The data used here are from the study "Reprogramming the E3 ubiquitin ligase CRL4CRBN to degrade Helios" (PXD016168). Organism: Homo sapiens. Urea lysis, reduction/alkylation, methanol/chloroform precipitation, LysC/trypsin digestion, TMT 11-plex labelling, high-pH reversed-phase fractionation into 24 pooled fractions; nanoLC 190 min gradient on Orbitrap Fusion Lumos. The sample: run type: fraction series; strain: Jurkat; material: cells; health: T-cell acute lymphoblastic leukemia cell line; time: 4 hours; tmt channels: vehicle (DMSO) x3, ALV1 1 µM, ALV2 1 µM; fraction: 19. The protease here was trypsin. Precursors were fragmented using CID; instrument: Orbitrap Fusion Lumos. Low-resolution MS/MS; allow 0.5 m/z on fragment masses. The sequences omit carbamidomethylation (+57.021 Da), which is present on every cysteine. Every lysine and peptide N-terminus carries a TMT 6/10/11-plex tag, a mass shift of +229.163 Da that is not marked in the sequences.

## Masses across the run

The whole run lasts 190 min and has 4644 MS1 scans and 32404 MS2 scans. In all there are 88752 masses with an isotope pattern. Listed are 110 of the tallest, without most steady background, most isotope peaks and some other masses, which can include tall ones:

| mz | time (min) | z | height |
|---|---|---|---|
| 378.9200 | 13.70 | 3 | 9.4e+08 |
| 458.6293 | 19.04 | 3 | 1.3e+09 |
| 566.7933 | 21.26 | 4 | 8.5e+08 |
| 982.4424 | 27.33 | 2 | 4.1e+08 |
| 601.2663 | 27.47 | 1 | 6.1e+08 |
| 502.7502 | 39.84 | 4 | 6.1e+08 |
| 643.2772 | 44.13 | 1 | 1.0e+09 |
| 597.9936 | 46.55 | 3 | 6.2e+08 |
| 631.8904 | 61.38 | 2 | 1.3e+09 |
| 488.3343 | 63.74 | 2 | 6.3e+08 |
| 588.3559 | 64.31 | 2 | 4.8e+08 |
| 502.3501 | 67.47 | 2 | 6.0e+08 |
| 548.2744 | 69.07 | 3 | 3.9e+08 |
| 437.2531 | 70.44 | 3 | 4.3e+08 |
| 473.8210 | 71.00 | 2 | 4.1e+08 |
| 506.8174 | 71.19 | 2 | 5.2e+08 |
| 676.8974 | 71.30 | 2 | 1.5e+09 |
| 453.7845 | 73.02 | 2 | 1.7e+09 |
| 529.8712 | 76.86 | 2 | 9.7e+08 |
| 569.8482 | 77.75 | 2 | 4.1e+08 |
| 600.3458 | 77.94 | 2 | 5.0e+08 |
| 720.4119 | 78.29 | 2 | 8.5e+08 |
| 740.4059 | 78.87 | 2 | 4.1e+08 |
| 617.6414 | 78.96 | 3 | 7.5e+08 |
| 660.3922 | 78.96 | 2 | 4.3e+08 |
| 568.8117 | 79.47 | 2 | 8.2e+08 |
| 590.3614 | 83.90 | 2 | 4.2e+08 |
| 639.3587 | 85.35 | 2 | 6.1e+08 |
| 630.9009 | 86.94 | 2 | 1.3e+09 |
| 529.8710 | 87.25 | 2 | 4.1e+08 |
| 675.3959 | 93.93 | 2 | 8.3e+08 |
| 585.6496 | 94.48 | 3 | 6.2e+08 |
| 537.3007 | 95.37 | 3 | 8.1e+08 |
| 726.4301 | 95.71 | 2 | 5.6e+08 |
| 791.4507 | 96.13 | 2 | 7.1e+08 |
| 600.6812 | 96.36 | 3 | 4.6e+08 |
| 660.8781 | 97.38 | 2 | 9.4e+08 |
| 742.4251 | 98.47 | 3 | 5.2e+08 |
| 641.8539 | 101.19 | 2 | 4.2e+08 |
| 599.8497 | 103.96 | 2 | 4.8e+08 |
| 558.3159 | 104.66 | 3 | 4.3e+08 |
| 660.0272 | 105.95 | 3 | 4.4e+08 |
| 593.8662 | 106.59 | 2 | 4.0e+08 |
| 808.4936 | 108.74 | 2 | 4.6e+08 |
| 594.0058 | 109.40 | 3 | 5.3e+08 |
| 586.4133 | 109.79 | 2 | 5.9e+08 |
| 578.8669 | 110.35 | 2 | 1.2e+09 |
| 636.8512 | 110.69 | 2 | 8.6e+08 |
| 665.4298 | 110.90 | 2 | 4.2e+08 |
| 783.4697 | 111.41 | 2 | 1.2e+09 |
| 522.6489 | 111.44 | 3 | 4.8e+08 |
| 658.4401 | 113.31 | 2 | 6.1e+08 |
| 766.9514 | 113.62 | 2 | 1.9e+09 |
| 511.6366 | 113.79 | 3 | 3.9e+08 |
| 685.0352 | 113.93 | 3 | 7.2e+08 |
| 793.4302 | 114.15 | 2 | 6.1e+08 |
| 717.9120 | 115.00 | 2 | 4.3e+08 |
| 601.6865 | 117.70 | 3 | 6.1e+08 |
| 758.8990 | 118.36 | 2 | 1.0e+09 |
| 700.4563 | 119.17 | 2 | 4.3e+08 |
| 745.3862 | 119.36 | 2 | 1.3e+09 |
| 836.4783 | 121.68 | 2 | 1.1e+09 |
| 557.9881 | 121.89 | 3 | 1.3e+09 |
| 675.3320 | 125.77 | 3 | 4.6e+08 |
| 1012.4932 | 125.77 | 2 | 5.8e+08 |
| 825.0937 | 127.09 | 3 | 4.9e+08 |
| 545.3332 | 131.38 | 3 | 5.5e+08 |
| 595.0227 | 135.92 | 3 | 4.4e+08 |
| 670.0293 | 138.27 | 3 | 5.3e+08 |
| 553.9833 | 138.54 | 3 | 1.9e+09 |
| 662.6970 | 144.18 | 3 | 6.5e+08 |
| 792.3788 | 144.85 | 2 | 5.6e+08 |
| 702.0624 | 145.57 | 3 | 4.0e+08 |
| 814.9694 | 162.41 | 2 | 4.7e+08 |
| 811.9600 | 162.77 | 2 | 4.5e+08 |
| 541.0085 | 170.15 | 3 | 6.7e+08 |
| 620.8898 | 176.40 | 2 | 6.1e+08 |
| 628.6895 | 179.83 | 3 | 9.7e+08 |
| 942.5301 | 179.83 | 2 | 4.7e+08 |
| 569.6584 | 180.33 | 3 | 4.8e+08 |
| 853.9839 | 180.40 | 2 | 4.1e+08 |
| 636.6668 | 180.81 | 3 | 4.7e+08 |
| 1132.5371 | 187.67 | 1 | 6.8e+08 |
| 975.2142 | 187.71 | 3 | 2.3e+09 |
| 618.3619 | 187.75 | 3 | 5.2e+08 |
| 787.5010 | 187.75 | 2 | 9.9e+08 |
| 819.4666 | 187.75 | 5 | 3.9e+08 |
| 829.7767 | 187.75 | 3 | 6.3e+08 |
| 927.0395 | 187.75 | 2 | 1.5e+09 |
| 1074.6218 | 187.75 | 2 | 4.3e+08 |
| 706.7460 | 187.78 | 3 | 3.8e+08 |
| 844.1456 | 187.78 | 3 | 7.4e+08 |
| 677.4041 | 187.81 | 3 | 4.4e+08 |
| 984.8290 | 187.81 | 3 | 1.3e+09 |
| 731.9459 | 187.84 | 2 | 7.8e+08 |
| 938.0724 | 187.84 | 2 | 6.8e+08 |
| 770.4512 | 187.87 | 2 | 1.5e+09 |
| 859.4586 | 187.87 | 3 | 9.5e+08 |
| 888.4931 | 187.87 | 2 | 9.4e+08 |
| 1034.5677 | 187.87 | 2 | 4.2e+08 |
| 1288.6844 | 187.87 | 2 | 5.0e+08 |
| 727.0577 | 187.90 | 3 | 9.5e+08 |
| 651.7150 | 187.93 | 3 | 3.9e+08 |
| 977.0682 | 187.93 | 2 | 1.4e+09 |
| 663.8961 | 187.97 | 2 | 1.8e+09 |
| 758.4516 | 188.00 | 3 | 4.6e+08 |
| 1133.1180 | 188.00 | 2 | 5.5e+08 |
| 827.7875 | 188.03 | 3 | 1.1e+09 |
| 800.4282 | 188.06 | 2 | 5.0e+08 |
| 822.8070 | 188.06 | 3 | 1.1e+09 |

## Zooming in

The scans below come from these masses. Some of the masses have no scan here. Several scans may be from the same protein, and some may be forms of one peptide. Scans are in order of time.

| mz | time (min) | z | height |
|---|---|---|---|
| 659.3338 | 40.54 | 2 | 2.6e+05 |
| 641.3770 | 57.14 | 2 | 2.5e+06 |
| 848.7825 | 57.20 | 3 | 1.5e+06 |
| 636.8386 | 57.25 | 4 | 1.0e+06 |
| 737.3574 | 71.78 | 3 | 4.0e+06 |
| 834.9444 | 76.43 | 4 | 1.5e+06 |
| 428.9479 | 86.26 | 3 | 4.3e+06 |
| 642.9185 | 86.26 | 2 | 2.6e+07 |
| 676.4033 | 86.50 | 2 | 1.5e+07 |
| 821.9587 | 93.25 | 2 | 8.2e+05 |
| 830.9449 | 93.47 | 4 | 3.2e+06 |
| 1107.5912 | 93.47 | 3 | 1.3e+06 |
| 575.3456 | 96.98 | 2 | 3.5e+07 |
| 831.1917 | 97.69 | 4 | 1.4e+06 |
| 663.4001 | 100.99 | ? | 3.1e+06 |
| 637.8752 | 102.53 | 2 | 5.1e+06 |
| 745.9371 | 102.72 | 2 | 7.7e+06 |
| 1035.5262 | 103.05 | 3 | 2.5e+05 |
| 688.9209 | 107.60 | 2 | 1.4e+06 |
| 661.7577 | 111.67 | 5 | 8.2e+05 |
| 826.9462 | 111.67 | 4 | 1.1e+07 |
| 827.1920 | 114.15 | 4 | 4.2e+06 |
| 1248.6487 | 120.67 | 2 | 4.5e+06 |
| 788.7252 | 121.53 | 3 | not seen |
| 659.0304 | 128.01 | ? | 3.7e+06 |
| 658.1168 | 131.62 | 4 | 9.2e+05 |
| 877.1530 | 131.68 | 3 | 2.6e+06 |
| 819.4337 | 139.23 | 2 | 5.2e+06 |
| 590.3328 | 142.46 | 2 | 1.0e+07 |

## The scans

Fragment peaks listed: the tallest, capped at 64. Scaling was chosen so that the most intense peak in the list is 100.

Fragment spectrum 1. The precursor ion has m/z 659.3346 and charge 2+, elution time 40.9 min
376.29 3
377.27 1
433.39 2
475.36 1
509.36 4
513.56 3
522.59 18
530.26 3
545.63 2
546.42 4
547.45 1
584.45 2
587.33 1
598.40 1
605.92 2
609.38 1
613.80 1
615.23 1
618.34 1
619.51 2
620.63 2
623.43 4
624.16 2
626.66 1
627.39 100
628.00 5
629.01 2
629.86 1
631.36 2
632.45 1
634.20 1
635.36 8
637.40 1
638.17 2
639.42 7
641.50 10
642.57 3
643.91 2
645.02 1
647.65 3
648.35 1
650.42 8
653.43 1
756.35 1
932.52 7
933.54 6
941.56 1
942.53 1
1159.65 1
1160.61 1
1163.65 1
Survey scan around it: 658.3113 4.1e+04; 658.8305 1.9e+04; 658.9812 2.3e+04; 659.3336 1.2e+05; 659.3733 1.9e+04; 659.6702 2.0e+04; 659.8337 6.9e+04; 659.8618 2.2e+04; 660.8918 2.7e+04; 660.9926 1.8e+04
Best hit: no reliable match

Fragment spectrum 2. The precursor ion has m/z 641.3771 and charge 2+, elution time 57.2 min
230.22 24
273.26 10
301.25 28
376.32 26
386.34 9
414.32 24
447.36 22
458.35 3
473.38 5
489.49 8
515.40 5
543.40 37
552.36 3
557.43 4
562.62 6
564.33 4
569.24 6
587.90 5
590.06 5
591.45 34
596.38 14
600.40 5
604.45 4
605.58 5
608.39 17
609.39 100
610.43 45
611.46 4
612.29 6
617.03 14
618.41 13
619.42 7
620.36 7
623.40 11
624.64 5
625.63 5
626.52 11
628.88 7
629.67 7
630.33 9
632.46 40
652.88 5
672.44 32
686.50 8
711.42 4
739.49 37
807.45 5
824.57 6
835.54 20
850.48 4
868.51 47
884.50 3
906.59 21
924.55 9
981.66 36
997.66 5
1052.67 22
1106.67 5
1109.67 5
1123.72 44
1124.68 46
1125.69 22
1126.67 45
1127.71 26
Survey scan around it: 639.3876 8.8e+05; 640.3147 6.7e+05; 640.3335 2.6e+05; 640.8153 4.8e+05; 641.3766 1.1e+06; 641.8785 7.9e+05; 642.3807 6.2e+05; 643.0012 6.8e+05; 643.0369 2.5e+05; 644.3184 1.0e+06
Best hit: AIEEYAK
Confidence: confident, 99%
What each peak is: y1 (376.32), y2 (447.36), y4 (739.49), y5 (868.51), y6 (981.66), b1 (301.25), b2 (414.32), b3 (543.40), b4 (672.44), b5 (835.54), b6 (906.59), y5-H2O (850.48), a1 (273.26), a2 (386.34), a3 (515.40), a5 (807.45), prec-H2O^2 (632.46)

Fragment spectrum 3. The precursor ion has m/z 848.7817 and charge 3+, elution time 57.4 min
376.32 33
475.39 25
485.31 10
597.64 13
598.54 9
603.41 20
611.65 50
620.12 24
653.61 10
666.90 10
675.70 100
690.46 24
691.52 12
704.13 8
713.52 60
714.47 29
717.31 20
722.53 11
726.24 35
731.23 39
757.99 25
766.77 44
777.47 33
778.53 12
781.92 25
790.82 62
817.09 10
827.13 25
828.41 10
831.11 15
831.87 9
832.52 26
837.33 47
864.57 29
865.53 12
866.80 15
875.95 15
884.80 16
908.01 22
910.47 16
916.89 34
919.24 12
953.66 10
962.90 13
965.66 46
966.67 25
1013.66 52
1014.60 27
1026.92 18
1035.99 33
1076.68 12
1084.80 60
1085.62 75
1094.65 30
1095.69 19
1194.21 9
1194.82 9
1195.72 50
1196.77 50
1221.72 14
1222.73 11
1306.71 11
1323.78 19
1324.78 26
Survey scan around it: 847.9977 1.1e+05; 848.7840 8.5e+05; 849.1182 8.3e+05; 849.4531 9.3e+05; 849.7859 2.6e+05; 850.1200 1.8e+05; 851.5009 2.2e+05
Best hit: AAILDANDAHQTETSSSQVK
Confidence: confident, 99%
What each peak is: y1 (376.32), y2 (475.39), y3 (603.41), y4 (690.46), y5 (777.47), y6 (864.57), y7 (965.66), y8 (1094.65), y9 (1195.72), y10 (1323.78), y11^2 (731.23), y12^2 (766.77), y15^2 (916.89), b3 (485.31), b5 (713.52), b8 (1013.66), b10 (1221.72), b11^2 (675.70), b12^2 (726.24), b13^2 (790.82), b15^2 (884.80), b18^2 (1035.99), y10-NH3 (1306.71), y10-H2O^2 (653.61), b16-H2O^2 (919.24), b10^2 or y15^3 (611.65), b9 or b19^2 (1084.80), y4 isotope (691.52), b5 isotope (714.47), y5 isotope (778.53), y6 isotope (865.53), y7 isotope (966.67), b8 isotope (1014.60), y8 isotope (1095.69), b10 isotope (1222.73)

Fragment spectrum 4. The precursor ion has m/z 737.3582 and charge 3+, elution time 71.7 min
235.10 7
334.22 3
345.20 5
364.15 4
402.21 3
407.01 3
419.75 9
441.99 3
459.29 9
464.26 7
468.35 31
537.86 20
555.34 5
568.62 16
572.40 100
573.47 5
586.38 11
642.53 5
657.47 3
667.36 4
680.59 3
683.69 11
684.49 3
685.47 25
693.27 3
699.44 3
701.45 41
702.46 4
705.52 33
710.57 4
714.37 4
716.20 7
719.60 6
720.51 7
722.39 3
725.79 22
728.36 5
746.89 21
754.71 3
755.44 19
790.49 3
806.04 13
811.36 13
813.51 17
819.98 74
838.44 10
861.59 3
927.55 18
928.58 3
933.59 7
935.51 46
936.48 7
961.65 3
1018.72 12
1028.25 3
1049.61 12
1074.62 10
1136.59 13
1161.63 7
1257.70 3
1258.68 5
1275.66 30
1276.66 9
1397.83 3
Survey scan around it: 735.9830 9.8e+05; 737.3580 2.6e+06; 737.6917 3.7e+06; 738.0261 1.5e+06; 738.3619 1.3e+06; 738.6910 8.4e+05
Best hit: DGPSVQNFSNPHEPWNR
Confidence: confident, 99%
What each peak is: y4 (572.40), y5 (701.45), y6 (838.44), y6^2 (419.75), y7 (935.51), y7^2 (468.35), y8 (1049.61), y9 (1136.59), y9^2 (568.62), y10^2 (642.53), y11 (1397.83), y11^2 (699.44), y16^2 (933.59), b1 (345.20), b2 (402.21), b4 (586.38), b5 (685.47), b6 (813.51), b7 (927.55), b8 (1074.62), b8^2 (537.86), b9 (1161.63), b10 (1275.66), b12^2 (755.44), b13^2 (819.98), b15^2 (961.65), b16^2 (1018.72), y4-NH3 (555.34), b5-H2O (667.36), b10-H2O (1257.70), b10-NH3 (1258.68), a5 (657.47), b13-H2O^2 or b13-NH3^2 (811.36), y4 isotope (573.47), y5 isotope (702.46), b7 isotope (928.58), y7 isotope (936.48), b10 isotope (1276.66)

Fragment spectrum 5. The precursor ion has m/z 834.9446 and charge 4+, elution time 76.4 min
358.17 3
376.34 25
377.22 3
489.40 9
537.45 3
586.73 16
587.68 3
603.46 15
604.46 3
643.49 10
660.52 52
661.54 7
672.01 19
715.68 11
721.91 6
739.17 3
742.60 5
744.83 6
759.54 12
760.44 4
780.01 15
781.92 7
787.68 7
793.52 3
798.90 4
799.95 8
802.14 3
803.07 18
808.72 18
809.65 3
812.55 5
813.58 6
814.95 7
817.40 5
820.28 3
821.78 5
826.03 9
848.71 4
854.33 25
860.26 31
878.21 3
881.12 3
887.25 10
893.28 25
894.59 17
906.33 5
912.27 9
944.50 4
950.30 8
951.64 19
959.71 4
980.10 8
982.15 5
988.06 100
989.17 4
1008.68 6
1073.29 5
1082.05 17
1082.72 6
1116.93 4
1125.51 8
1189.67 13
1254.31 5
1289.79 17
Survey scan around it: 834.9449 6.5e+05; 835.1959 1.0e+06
Best hit: QKPM(ox)NVGLSETQNGGM(ox)SQEAVGNIK
Confidence: confident, 99%
What each peak is: y1 (376.34), y2 (489.40), y3 (603.46), y4 (660.52), y5 (759.54), b5^2 (537.45), b8^2 (672.01), b10^2 (780.01), b12^2 (894.59), b13^2 (951.64), b14^2 (980.10), b15^2 (1008.68), b16^2 (1082.05), b20^2 (1289.79), y4-NH3 (643.49), y5-NH3 (742.60), y6-NH3 (813.58), b9^2 or b2 (715.68), y24-H2O^3 or b24^3 (988.06), y21^2 or b18^2 (1189.67), y1 isotope (377.22), y3 isotope (604.46), y5 isotope (760.44)

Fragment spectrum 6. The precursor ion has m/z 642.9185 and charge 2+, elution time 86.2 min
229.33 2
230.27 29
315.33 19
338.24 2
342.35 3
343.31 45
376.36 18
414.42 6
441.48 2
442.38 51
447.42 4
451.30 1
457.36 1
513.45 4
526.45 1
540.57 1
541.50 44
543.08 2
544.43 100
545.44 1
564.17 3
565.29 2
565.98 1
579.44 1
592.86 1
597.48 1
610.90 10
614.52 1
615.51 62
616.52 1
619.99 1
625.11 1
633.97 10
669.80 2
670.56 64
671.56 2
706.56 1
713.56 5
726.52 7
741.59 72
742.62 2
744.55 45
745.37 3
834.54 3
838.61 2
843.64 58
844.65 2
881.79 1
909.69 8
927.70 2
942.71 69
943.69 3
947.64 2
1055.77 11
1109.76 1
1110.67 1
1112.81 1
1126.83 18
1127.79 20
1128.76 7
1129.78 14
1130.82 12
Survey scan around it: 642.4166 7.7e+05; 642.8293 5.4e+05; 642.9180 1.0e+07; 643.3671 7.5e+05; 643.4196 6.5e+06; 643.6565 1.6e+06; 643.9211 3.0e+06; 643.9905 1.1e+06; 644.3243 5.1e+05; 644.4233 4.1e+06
Best hit: IVVEAPAK
Confidence: confident, 99%
What each peak is: y1 (376.36), y2 (447.42), y3 (544.43), y4 (615.51), y5 (744.55), y6 (843.64), y7 (942.71), b1 (343.31), b2 (442.38), b3 (541.50), b4 (670.56), b5 (741.59), b6 (838.61), b7 (909.69), y5-H2O (726.52), a1 (315.33), a2 (414.42), a3 (513.45), a5 (713.56), prec-H2O^2 (633.97), y3 isotope (545.44), y4 isotope (616.52), b4 isotope (671.56), b5 isotope (742.62), y5 isotope (745.37), y6 isotope (844.65), y7 isotope (943.69)

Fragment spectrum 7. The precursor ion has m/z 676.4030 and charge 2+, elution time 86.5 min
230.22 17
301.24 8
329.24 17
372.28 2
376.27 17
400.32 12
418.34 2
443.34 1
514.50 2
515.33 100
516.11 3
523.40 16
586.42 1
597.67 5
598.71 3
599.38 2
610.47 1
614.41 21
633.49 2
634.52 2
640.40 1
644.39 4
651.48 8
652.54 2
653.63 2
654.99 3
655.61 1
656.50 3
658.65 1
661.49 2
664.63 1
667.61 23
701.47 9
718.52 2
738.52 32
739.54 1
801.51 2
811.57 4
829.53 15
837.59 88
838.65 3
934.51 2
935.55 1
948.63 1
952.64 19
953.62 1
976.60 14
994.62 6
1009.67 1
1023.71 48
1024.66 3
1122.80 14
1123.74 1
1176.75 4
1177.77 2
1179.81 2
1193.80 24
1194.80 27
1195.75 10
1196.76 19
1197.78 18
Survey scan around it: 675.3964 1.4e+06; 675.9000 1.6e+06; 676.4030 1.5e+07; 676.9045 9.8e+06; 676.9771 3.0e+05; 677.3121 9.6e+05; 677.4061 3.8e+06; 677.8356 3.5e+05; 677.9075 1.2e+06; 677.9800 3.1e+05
Best hit: VADVSQFK
Confidence: confident, 99%
What each peak is: y1 (376.27), y2 (523.40), y3 (651.48), y4 (738.52), y5 (837.59), y6 (952.64), y7 (1023.71), b1 (329.24), b2 (400.32), b3 (515.33), b4 (614.41), b5 (701.47), b6 (829.53), b7 (976.60), y3-NH3 (634.52), b6-H2O (811.57), a1 (301.24), a6 (801.51), prec-H2O^2 (667.61), y3 isotope (652.54), y4 isotope (739.54), y5 isotope (838.65), y6 isotope (953.62), y7 isotope (1024.66)

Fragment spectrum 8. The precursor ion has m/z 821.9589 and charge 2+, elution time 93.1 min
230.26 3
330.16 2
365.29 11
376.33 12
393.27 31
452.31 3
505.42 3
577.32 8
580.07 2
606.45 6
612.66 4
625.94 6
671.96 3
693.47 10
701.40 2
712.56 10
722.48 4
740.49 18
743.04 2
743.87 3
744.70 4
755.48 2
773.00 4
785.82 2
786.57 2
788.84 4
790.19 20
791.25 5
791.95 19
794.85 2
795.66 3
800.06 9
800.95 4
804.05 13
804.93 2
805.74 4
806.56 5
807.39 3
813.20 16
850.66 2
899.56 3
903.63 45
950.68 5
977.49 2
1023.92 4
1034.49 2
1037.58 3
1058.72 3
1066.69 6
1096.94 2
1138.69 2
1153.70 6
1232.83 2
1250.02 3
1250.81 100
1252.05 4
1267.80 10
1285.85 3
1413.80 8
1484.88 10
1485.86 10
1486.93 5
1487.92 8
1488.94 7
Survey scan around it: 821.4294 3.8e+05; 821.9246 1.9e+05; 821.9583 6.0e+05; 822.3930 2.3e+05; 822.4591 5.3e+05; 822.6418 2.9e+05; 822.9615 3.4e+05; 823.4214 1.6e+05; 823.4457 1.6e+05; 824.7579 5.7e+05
Best hit: YPSYPLSTEK
Confidence: confident, 99%
What each peak is: y1 (376.33), y2 (505.42), y3 (606.45), y4 (693.47), y5 (806.56), y6 (903.63), y6^2 (452.31), y7 (1066.69), y8 (1153.70), y9 (1250.81), y9^2 (625.94), b1 (393.27), b3 (577.32), b4 (740.49), b6 (950.68), b7 (1037.58), b8 (1138.69), b9 (1267.80), y9-H2O (1232.83), b4-H2O (722.48), a1 (365.29), a4 (712.56), prec-H2O^2 (813.20), y5 isotope (807.39)

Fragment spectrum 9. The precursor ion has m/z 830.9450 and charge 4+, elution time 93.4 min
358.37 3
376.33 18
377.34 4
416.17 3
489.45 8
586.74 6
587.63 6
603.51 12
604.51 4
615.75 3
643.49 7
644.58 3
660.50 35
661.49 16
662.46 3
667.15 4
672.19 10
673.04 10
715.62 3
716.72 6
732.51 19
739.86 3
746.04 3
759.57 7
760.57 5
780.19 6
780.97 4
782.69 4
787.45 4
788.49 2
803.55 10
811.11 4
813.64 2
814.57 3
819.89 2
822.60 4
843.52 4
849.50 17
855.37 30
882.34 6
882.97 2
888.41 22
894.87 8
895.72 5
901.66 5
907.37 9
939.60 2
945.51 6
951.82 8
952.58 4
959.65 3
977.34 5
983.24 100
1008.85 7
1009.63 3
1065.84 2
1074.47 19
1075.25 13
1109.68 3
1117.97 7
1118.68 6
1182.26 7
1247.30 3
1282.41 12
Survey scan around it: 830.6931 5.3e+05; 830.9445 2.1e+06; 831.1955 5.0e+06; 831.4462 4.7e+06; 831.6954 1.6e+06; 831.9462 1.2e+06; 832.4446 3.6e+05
Against scan 5, the neutral mass is about 16.00 Da lighter. The peaks in common include that scan's b8^2, b13^2, y1, y2, y3, y4 and y5. Moved by the same mass, divided by the ion's charge: scan 5's b16^2 to 1074.47.
Best hit: QKPM(ox)NVGLSETQNGGMSQEAVGNIK
Confidence: confident, 98%
What each peak is: y1 (376.33), y2 (489.45), y3 (603.51), y4 (660.50), y5 (759.57), b8^2 (672.19), b13^2 (951.82), b16^2 (1074.47), y4-NH3 (643.49), y1 isotope (377.34), y3 isotope (604.51), y4-NH3 isotope (644.58), y4 isotope (661.49)

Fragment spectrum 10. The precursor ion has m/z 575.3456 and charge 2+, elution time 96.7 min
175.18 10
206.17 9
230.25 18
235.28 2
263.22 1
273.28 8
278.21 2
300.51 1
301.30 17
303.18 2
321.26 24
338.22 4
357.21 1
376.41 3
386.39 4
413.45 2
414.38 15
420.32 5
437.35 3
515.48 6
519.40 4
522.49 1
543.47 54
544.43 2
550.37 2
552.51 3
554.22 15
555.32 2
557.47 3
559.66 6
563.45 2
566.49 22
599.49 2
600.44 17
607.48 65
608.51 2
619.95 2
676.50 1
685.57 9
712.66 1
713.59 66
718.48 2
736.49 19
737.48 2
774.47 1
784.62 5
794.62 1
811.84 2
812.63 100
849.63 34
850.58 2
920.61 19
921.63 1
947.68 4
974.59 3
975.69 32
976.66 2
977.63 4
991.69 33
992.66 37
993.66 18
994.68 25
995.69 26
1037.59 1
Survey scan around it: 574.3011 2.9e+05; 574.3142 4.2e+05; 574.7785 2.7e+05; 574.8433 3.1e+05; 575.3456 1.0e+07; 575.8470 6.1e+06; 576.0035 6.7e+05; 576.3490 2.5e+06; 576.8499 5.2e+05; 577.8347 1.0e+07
Best hit: ALEGLVYR
Confidence: confident, 99%
What each peak is: y1 (175.18), y2 (338.22), y3 (437.35), y4 (550.37), y5 (607.48), y6 (736.49), y7 (849.63), b1 (301.30), b2 (414.38), b3 (543.47), b4 (600.44), b5 (713.59), b6 (812.63), b7 (975.69), y2-NH3 (321.26), y3-NH3 (420.32), y6-H2O (718.48), a1 (273.28), a2 (386.39), a3 (515.48), a5 (685.57), a6 (784.62), a7 (947.68), prec-H2O^2 (566.49), b3 isotope (544.43), y5 isotope (608.51), y6 isotope (737.48), y7 isotope (850.58), b7 isotope (976.66)

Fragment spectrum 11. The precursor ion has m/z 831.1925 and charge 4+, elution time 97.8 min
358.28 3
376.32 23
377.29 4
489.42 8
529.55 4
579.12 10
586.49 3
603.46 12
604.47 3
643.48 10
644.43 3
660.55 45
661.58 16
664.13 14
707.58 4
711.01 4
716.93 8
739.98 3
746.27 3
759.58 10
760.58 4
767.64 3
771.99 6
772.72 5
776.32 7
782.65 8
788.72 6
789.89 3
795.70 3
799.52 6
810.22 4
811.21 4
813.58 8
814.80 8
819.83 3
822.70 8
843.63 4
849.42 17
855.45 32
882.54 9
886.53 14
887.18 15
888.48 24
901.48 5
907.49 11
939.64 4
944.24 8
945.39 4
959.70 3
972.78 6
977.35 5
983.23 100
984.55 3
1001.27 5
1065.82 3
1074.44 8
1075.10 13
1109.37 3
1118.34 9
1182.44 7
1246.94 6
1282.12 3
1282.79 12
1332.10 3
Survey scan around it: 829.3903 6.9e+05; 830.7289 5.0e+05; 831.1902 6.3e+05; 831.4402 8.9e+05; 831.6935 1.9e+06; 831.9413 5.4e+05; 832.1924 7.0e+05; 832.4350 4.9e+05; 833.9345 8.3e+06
Relative to scan 9, this peptide measures about 0.99 Da heavier. The peaks in common include that scan's y1, y2, y3, y4 and y5.
Best hit: QKPMNVGLSETQN(deam)GGM(ox)SQEAVGNIK
Confidence: probable, 90%
What each peak is: y1 (376.32), y2 (489.42), y3 (603.46), y4 (660.55), y5 (759.58), y7 (959.70), b6^2 (579.12), b8^2 (664.13), b9^2 (707.58), b10^2 (771.99), b12^2 (886.53), b13^2 (944.24), b14^2 (972.78), b15^2 (1001.27), b17^2 (1118.34), b20^2 (1282.12), y4-NH3 (643.48), y6-NH3 (813.58), y1 isotope (377.29), y3 isotope (604.47), y4-NH3 isotope (644.43), y4 isotope (661.58), y5 isotope (760.58)

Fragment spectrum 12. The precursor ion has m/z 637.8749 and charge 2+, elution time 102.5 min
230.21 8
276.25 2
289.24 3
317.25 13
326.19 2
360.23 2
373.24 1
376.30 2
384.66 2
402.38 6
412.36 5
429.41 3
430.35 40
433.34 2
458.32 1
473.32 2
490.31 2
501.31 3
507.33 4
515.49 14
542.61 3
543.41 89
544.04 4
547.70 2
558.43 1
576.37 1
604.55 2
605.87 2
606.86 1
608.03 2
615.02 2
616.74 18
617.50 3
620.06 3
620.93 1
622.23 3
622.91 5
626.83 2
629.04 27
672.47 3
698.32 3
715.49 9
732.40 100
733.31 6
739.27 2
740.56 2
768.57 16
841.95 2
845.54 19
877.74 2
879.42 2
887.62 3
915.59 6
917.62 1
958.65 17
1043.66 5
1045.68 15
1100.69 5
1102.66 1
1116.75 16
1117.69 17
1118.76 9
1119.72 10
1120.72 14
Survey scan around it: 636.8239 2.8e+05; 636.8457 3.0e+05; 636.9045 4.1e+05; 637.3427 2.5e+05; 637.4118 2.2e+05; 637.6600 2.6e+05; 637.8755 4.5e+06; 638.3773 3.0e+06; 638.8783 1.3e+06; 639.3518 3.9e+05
Best hit: SLIPQFQGR
Confidence: confident, 99%
What each peak is: y3 (360.23), y4 (507.33), y6 (732.40), y7 (845.54), y8 (958.65), b1 (317.25), b2 (430.35), b3 (543.41), b5 (768.57), b6 (915.59), b7 (1043.66), b8 (1100.69), y6-NH3 (715.49), b2-H2O (412.36), a1 (289.24), a2 (402.38), a3 (515.49), a6 (887.62), prec-H2O^2 (629.04), y6 isotope (733.31)

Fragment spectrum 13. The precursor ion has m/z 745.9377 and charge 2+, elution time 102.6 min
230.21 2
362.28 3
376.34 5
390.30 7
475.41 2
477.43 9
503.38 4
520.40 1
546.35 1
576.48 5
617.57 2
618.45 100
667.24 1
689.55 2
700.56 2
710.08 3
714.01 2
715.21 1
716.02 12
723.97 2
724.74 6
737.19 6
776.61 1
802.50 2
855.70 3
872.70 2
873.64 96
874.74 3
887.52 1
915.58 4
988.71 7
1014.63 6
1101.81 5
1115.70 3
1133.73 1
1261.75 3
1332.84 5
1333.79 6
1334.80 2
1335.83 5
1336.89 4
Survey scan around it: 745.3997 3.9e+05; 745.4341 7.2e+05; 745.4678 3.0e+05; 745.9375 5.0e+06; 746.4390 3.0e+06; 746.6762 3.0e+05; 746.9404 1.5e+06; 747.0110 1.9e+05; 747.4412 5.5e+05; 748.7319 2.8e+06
Best hit: CLDPSLVTK
Confidence: confident, 99%
What each peak is: y1 (376.34), y2 (477.43), y3 (576.48), y6 (873.64), y7 (988.71), y8 (1101.81), b1 (390.30), b2 (503.38), b3 (618.45), b5 (802.50), b6 (915.58), b7 (1014.63), b8 (1115.70), y6-H2O (855.70), a1 (362.28), a2 (475.41), prec-H2O^2 (737.19), y6 isotope (874.74)

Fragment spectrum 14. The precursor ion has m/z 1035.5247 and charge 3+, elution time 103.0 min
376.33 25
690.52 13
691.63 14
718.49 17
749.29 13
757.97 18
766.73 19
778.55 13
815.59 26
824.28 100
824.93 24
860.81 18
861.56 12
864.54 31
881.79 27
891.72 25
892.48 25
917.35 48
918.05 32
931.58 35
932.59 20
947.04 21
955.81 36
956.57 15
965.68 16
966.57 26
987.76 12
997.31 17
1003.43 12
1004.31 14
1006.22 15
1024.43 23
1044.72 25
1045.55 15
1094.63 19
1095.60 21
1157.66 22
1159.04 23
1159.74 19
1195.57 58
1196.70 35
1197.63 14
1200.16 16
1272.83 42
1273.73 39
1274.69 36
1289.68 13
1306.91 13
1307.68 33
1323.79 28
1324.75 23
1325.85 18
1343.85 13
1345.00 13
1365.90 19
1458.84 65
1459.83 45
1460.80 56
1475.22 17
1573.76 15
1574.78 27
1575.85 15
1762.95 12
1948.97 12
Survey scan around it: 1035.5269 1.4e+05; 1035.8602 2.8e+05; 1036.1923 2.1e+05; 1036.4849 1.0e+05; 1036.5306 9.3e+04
Relative to scan 3, this peptide measures about 560.23 Da heavier. The peaks in common include that scan's y4, y6, y7, y8, y9, y10, y12^2 and y15^2. Shifted by that mass, divided by the ion's charge: that scan's b8 to 1573.76 (b13 here), b11^2 to 955.81 (b16^2 here), b12^2 to 1006.22 (b17^2 here).
Best hit: CSLQAAAILDAN(deam)DAHQTETSSSQVK
Confidence: probable, 95%
What each peak is: y1 (376.33), y4 (690.52), y6 (864.54), y7 (965.68), y8 (1094.63), y9 (1195.57), y10 (1323.79), y11 (1460.80), y12^2 (766.73), y13^2 (824.28), y14^2 (881.79), y15^2 (917.35), y19^3 (749.29), y20^2 (1159.04), b4 (718.49), b7 (931.58), b8 (1044.72), b9 (1157.66), b10 (1272.83), b11 (1343.85), b12 (1458.84), b13 (1573.76), b15^2 (891.72), b16^2 (955.81), b17^2 (1006.22), b13-H2O^2 (778.55), b17-H2O^2 (997.31), b7 isotope (932.59), b8 isotope (1045.55), y9 isotope (1196.70), b10 isotope (1273.73), y10 isotope (1324.75), b11 isotope (1345.00), b12 isotope (1459.83)

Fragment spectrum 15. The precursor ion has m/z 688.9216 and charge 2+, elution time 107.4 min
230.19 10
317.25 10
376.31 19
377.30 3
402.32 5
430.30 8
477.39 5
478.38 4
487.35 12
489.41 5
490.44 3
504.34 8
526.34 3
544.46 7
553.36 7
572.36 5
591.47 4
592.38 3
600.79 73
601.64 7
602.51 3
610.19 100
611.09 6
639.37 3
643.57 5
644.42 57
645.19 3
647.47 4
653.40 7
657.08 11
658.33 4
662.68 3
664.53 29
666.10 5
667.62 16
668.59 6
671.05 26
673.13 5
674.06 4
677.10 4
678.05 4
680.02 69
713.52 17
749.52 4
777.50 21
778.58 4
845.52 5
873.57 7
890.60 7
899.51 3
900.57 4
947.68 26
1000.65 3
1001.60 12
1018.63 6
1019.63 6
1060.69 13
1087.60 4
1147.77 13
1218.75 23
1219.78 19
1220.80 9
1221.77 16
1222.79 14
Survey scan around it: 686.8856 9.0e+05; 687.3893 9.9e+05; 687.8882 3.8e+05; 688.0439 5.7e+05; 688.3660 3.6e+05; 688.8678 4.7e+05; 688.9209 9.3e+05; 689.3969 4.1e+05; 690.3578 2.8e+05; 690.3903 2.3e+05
Best hit: SLGLLCQK
Confidence: confident, 99%
What each peak is: y1 (376.31), y2 (504.34), y3 (664.53), y4 (777.50), y5 (890.60), y6 (947.68), y7 (1060.69), b1 (317.25), b2 (430.30), b3 (487.35), b5 (713.52), b7 (1001.60), y3-NH3 (647.47), a2 (402.32), a6 (845.52), prec-H2O^2 (680.02), y1 isotope (377.30), y4 isotope (778.58)

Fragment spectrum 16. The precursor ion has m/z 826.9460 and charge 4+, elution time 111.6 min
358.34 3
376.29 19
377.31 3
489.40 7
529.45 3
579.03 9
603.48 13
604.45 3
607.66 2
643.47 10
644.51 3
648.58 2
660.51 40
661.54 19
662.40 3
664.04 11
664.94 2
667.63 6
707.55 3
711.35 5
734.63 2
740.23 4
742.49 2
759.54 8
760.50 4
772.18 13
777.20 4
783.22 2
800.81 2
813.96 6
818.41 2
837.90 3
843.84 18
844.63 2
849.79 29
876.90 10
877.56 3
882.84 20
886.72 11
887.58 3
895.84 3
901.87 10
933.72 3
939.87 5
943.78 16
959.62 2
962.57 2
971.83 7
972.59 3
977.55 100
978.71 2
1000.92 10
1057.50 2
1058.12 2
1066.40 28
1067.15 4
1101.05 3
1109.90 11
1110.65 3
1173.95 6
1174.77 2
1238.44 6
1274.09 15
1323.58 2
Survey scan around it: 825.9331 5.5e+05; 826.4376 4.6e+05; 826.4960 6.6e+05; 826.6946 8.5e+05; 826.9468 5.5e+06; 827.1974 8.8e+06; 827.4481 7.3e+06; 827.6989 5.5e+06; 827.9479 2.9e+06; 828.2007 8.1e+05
Against scan 9, the neutral mass is about 16.00 Da lighter. The peaks in common include scan 9's y1, y2, y3, y4 and y5. Moved by the same mass, divided by the ion's charge: that scan's b8^2 to 664.04, b16^2 to 1066.40.
Best hit: QKPMNVGLSETQNGGMSQEAVGNIK
Confidence: confident, 99%
What each peak is: y1 (376.29), y2 (489.40), y3 (603.48), y4 (660.51), y5 (759.54), y7 (959.62), b5^2 (529.45), b6^2 (579.03), b8^2 (664.04), b9^2 (707.55), b10^2 (772.18), b12^2 (886.72), b15^2 (1000.92), b16^2 (1066.40), b17^2 (1109.90), b20^2 (1274.09), y4-NH3 (643.47), y5-NH3 (742.49), b12-H2O^2 (877.56), b13^2 or b4 (943.78), y24-H2O^3 or b24^3 (977.55), y1 isotope (377.31), y3 isotope (604.45), y4-NH3 isotope (644.51), y4 isotope (661.54), y5 isotope (760.50)

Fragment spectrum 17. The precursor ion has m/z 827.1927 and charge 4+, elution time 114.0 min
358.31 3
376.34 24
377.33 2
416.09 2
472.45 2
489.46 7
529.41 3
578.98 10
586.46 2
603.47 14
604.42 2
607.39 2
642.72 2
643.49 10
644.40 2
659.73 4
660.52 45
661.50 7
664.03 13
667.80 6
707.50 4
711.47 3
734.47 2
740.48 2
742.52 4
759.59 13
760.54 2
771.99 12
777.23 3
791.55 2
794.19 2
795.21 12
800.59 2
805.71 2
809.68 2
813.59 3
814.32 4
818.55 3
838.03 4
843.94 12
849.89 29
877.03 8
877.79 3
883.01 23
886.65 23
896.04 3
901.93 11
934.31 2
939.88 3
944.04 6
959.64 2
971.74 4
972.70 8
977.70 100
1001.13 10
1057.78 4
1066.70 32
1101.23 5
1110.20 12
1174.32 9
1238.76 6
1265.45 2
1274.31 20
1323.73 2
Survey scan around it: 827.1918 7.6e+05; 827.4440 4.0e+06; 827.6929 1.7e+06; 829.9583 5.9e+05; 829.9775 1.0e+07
Against scan 16, the neutral mass is about 0.99 Da heavier. Shared peaks include scan 16's b17^2, b20^2, y1, y2, y3, y4, y5 and y7.
Best hit: QKPMNVGLSETQN(deam)GGMSQEAVGNIK
Confidence: probable, 95%
Other possibilities: QKPMNVGLSETQ(deam)NGGMSQEAVGNIK, unlikely, 5%
What each peak is (top candidate): y1 (376.34), y2 (489.46), y3 (603.47), y4 (660.52), y5 (759.59), y7 (959.64), b5 (1057.78), b5^2 (529.41), b6^2 (578.98), b7^2 (607.39), b8^2 (664.03), b9^2 (707.50), b10^2 (771.99), b12^2 (886.65), b13^2 (944.04), b14^2 (972.70), b15^2 (1001.13), b16^2 (1066.70), b17^2 (1110.20), b18^2 (1174.32), b20^2 (1274.31), b21^2 (1323.73), y3-NH3 (586.46), y4-NH3 (643.49), y5-NH3 (742.52), y6-NH3 (813.59), b17-H2O^2 (1101.23), y24-H2O^3 or b24^3 (977.70), y1 isotope (377.33), y3 isotope (604.42), y4-NH3 isotope (644.40), y4 isotope (661.50), y5 isotope (760.54)

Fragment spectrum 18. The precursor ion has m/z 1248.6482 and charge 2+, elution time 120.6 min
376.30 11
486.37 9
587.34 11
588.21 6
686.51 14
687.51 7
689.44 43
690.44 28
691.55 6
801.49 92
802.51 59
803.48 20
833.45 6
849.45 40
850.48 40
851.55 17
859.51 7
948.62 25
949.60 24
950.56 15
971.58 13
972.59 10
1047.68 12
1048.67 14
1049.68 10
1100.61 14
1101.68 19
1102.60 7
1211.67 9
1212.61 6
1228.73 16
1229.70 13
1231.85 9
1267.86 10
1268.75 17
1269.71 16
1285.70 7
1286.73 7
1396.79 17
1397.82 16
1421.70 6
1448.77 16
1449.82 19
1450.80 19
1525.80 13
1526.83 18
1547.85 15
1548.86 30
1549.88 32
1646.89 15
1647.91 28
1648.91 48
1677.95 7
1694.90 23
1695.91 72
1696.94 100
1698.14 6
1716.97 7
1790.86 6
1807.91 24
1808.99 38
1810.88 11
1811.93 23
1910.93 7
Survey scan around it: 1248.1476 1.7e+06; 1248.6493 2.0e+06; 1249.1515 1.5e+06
Best hit: ANATVDGLEQ(deam)GYVVCPSEK
Confidence: probable, 85%
What each peak is: y1 (376.30), y4 (689.44), y5 (849.45), y6 (948.62), y7 (1047.68), y9 (1267.86), y10 (1396.79), y11 (1525.80), y13 (1695.91), y14 (1810.88), b3 (486.37), b4 (587.34), b5 (686.51), b6 (801.49), b8 (971.58), b9 (1100.61), b10 (1229.70), b11 (1286.73), b12 (1449.82), b13 (1548.86), b14 (1647.91), b15 (1807.91), y13-H2O (1677.95), b10-H2O (1211.67), b11-H2O (1268.75), b15-NH3 (1790.86), a12 (1421.70), b5 isotope (687.51), b6 isotope (802.51), y10 isotope (1397.82), b12 isotope (1450.80), b13 isotope (1549.88)

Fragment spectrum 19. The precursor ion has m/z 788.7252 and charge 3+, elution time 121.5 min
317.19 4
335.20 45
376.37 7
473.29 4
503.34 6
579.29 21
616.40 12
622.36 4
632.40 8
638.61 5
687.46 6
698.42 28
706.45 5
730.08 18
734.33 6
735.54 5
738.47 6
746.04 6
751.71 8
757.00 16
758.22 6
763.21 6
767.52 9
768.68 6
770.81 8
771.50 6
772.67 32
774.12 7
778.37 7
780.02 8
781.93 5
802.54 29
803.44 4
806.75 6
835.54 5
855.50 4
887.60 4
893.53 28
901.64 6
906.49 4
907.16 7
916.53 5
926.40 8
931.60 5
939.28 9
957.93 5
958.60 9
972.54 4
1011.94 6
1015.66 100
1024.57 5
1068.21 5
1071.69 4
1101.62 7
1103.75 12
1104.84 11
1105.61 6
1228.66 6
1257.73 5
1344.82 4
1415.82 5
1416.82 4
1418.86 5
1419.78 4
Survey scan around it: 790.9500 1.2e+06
Best hit: SWLADVAEKDPDEDCR
Confidence: confident, 99%
What each peak is: y2 (335.20), y4 (579.29), y7 (906.49), y8^2 (632.40), y11^2 (781.93), y14^2 (931.60), y15^2 (1024.57), b2 (503.34), b3 (616.40), b4 (687.46), b5 (802.54), b6 (901.64), b7 (972.54), b8 (1101.62), b9^2 (730.08), b12^2 (893.53), b14^2 (1015.66), b5 isotope (803.44)

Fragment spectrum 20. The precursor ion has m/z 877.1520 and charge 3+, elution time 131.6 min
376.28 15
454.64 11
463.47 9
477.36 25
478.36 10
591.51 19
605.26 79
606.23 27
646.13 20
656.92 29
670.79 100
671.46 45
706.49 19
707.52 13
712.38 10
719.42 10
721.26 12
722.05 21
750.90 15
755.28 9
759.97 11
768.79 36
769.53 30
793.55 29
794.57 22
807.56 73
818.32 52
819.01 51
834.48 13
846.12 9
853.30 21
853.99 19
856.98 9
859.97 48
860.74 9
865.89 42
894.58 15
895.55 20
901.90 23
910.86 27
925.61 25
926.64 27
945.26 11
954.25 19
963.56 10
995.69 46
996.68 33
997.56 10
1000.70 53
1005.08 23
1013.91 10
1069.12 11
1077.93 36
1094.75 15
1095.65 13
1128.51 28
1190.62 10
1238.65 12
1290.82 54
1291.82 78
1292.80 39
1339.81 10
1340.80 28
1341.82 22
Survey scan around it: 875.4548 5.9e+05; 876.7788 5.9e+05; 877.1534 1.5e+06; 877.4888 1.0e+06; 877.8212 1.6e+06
Best hit: TVVAHTSPWMPVVTTSTQTK
Confidence: confident, 99%
What each peak is: y1 (376.28), y2 (477.36), y4 (706.49), y5 (793.55), y6 (894.58), y7 (995.69), y8 (1094.75), y10 (1290.82), y10^2 (646.13), y13^2 (853.30), b7 (925.61), b7^2 (463.47), b10 (1339.81), b10^2 (670.79), b12^2 (768.79), b13^2 (818.32), y3 or b9^2 (605.26), y2 isotope (478.36), y7 isotope (996.68)

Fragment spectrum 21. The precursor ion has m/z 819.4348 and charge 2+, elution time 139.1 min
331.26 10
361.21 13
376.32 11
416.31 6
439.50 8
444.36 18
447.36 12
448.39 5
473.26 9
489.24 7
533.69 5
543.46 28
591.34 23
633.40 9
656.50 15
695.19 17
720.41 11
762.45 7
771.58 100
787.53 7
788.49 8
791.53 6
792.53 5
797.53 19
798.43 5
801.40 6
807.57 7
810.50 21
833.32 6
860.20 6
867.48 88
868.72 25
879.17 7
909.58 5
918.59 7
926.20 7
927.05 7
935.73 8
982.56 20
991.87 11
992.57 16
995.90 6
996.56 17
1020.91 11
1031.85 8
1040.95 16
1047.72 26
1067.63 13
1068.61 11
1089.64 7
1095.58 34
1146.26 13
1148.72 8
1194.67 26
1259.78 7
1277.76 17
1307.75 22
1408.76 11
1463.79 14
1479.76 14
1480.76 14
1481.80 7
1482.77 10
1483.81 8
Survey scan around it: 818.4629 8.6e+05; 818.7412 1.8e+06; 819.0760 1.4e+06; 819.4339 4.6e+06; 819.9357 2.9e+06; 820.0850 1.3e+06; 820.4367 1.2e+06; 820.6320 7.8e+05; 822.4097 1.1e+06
Best hit: TLVLDFETEGER
Confidence: confident, 99%
What each peak is: y3 (361.21), y5 (591.34), y6 (720.41), y7 (867.48), y8 (982.56), y9 (1095.58), y10 (1194.67), y11 (1307.75), b1 (331.26), b2 (444.36), b3 (543.46), b4 (656.50), b5 (771.58), b6 (918.59), b7 (1047.72), b8 (1148.72), b9 (1277.76), b11 (1463.79), y4-NH3 (473.26), b9-H2O (1259.78), a2 (416.31), prec-H2O^2 (810.50)

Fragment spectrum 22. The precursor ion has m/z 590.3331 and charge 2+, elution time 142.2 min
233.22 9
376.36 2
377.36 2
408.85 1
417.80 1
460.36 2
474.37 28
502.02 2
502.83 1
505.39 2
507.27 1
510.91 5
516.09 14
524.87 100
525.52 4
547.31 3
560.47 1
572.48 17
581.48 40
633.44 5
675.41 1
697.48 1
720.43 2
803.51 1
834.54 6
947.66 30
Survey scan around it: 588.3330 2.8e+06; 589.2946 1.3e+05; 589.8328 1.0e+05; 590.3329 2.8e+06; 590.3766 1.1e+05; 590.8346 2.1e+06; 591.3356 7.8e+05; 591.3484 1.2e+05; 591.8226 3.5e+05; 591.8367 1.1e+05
Best hit: FQGASNLTL
Confidence: confident, 99%
What each peak is: y2 (233.22), y4 (460.36), y5 (547.31), b1 (377.36), b2 (505.39), b4 (633.44), b5 (720.43), b6 (834.54), b7 (947.66), prec-H2O^2 (581.48)

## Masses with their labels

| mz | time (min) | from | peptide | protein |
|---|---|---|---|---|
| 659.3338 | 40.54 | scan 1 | no label | - |
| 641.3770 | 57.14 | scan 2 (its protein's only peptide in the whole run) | AIEEYAK | FGD6 (rests on one peptide) |
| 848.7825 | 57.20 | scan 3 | AAILDANDAHQTETSSSQVK | SRP68 |
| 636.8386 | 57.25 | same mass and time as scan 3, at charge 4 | AAILDANDAHQTETSSSQVK | SRP68 |
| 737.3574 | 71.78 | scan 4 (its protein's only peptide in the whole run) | DGPSVQNFSNPHEPWNR | AUTS2 (rests on one peptide) |
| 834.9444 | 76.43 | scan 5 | QKPM(ox)NVGLSETQNGGM(ox)SQEAVGNIK | DDX18 |
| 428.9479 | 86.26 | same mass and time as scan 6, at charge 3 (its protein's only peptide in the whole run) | IVVEAPAK | ORC6 (rests on one peptide) |
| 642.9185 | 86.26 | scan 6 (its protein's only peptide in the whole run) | IVVEAPAK | ORC6 (rests on one peptide) |
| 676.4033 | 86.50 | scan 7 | VADVSQFK | LIN9 |
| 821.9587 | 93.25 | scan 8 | YPSYPLSTEK | E2F7 |
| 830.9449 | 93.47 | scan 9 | QKPM(ox)NVGLSETQNGGMSQEAVGNIK | DDX18 |
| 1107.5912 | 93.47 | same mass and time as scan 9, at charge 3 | QKPM(ox)NVGLSETQNGGMSQEAVGNIK | DDX18 |
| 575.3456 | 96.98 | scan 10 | ALEGLVYR | TELO2 |
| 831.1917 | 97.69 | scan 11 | QKPMNVGLSETQN(deam)GGM(ox)SQEAVGNIK | DDX18 |
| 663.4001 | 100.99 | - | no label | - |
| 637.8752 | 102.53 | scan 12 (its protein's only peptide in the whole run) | SLIPQFQGR | ITGAL (rests on one peptide) |
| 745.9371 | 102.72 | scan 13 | CLDPSLVTK | SRP68 |
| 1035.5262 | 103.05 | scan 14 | CSLQAAAILDAN(deam)DAHQTETSSSQVK | SRP68 |
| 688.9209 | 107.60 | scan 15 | SLGLLCQK | E2F7 |
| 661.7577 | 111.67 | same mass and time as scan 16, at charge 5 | QKPMNVGLSETQNGGMSQEAVGNIK | DDX18 |
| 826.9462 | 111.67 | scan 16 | QKPMNVGLSETQNGGMSQEAVGNIK | DDX18 |
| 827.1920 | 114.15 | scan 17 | QKPMNVGLSETQN(deam)GGMSQEAVGNIK (site uncertain) | DDX18 |
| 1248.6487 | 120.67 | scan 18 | ANATVDGLEQ(deam)GYVVCPSEK | DDX18 |
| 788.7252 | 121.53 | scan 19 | SWLADVAEKDPDEDCR | TELO2 |
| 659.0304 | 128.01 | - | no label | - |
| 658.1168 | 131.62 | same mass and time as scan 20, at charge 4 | TVVAHTSPWMPVVTTSTQTK | ZNF318 |
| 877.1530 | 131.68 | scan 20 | TVVAHTSPWMPVVTTSTQTK | ZNF318 |
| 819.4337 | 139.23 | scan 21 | TLVLDFETEGER | ZNF318 |
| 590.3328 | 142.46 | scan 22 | FQGASNLTL | DDX18 |

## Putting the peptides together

- Scans 3, 13 and 14: 3 peptides of Signal recognition particle subunit SRP68 (SRP68, Q9UHB9). These scans cover residues 525-549 and 562-570 of its 627 residues.
- Scans 5, 9, 11, 16, 17, 18 and 22: 3 peptides of ATP-dependent RNA helicase DDX18 (DDX18, Q9NVP1). These scans cover residues 27-35, 58-82 and 393-411 of its 670 residues.
- Scans 8 and 15: 2 peptides of Transcription factor E2F7 (E2F7, Q96AV8). These scans cover residues 146-153 and 158-167 of its 911 residues.
- Scans 10 and 19: 2 peptides of Telomere length regulation protein TEL2 homolog (TELO2, Q9Y4R8). These scans cover residues 537-544 and 799-814 of its 837 residues.
- Scans 20 and 21: 2 peptides of Zinc finger protein 318 (ZNF318, Q5VUA4). These scans cover residues 1328-1347 and 2078-2089 of its 2279 residues.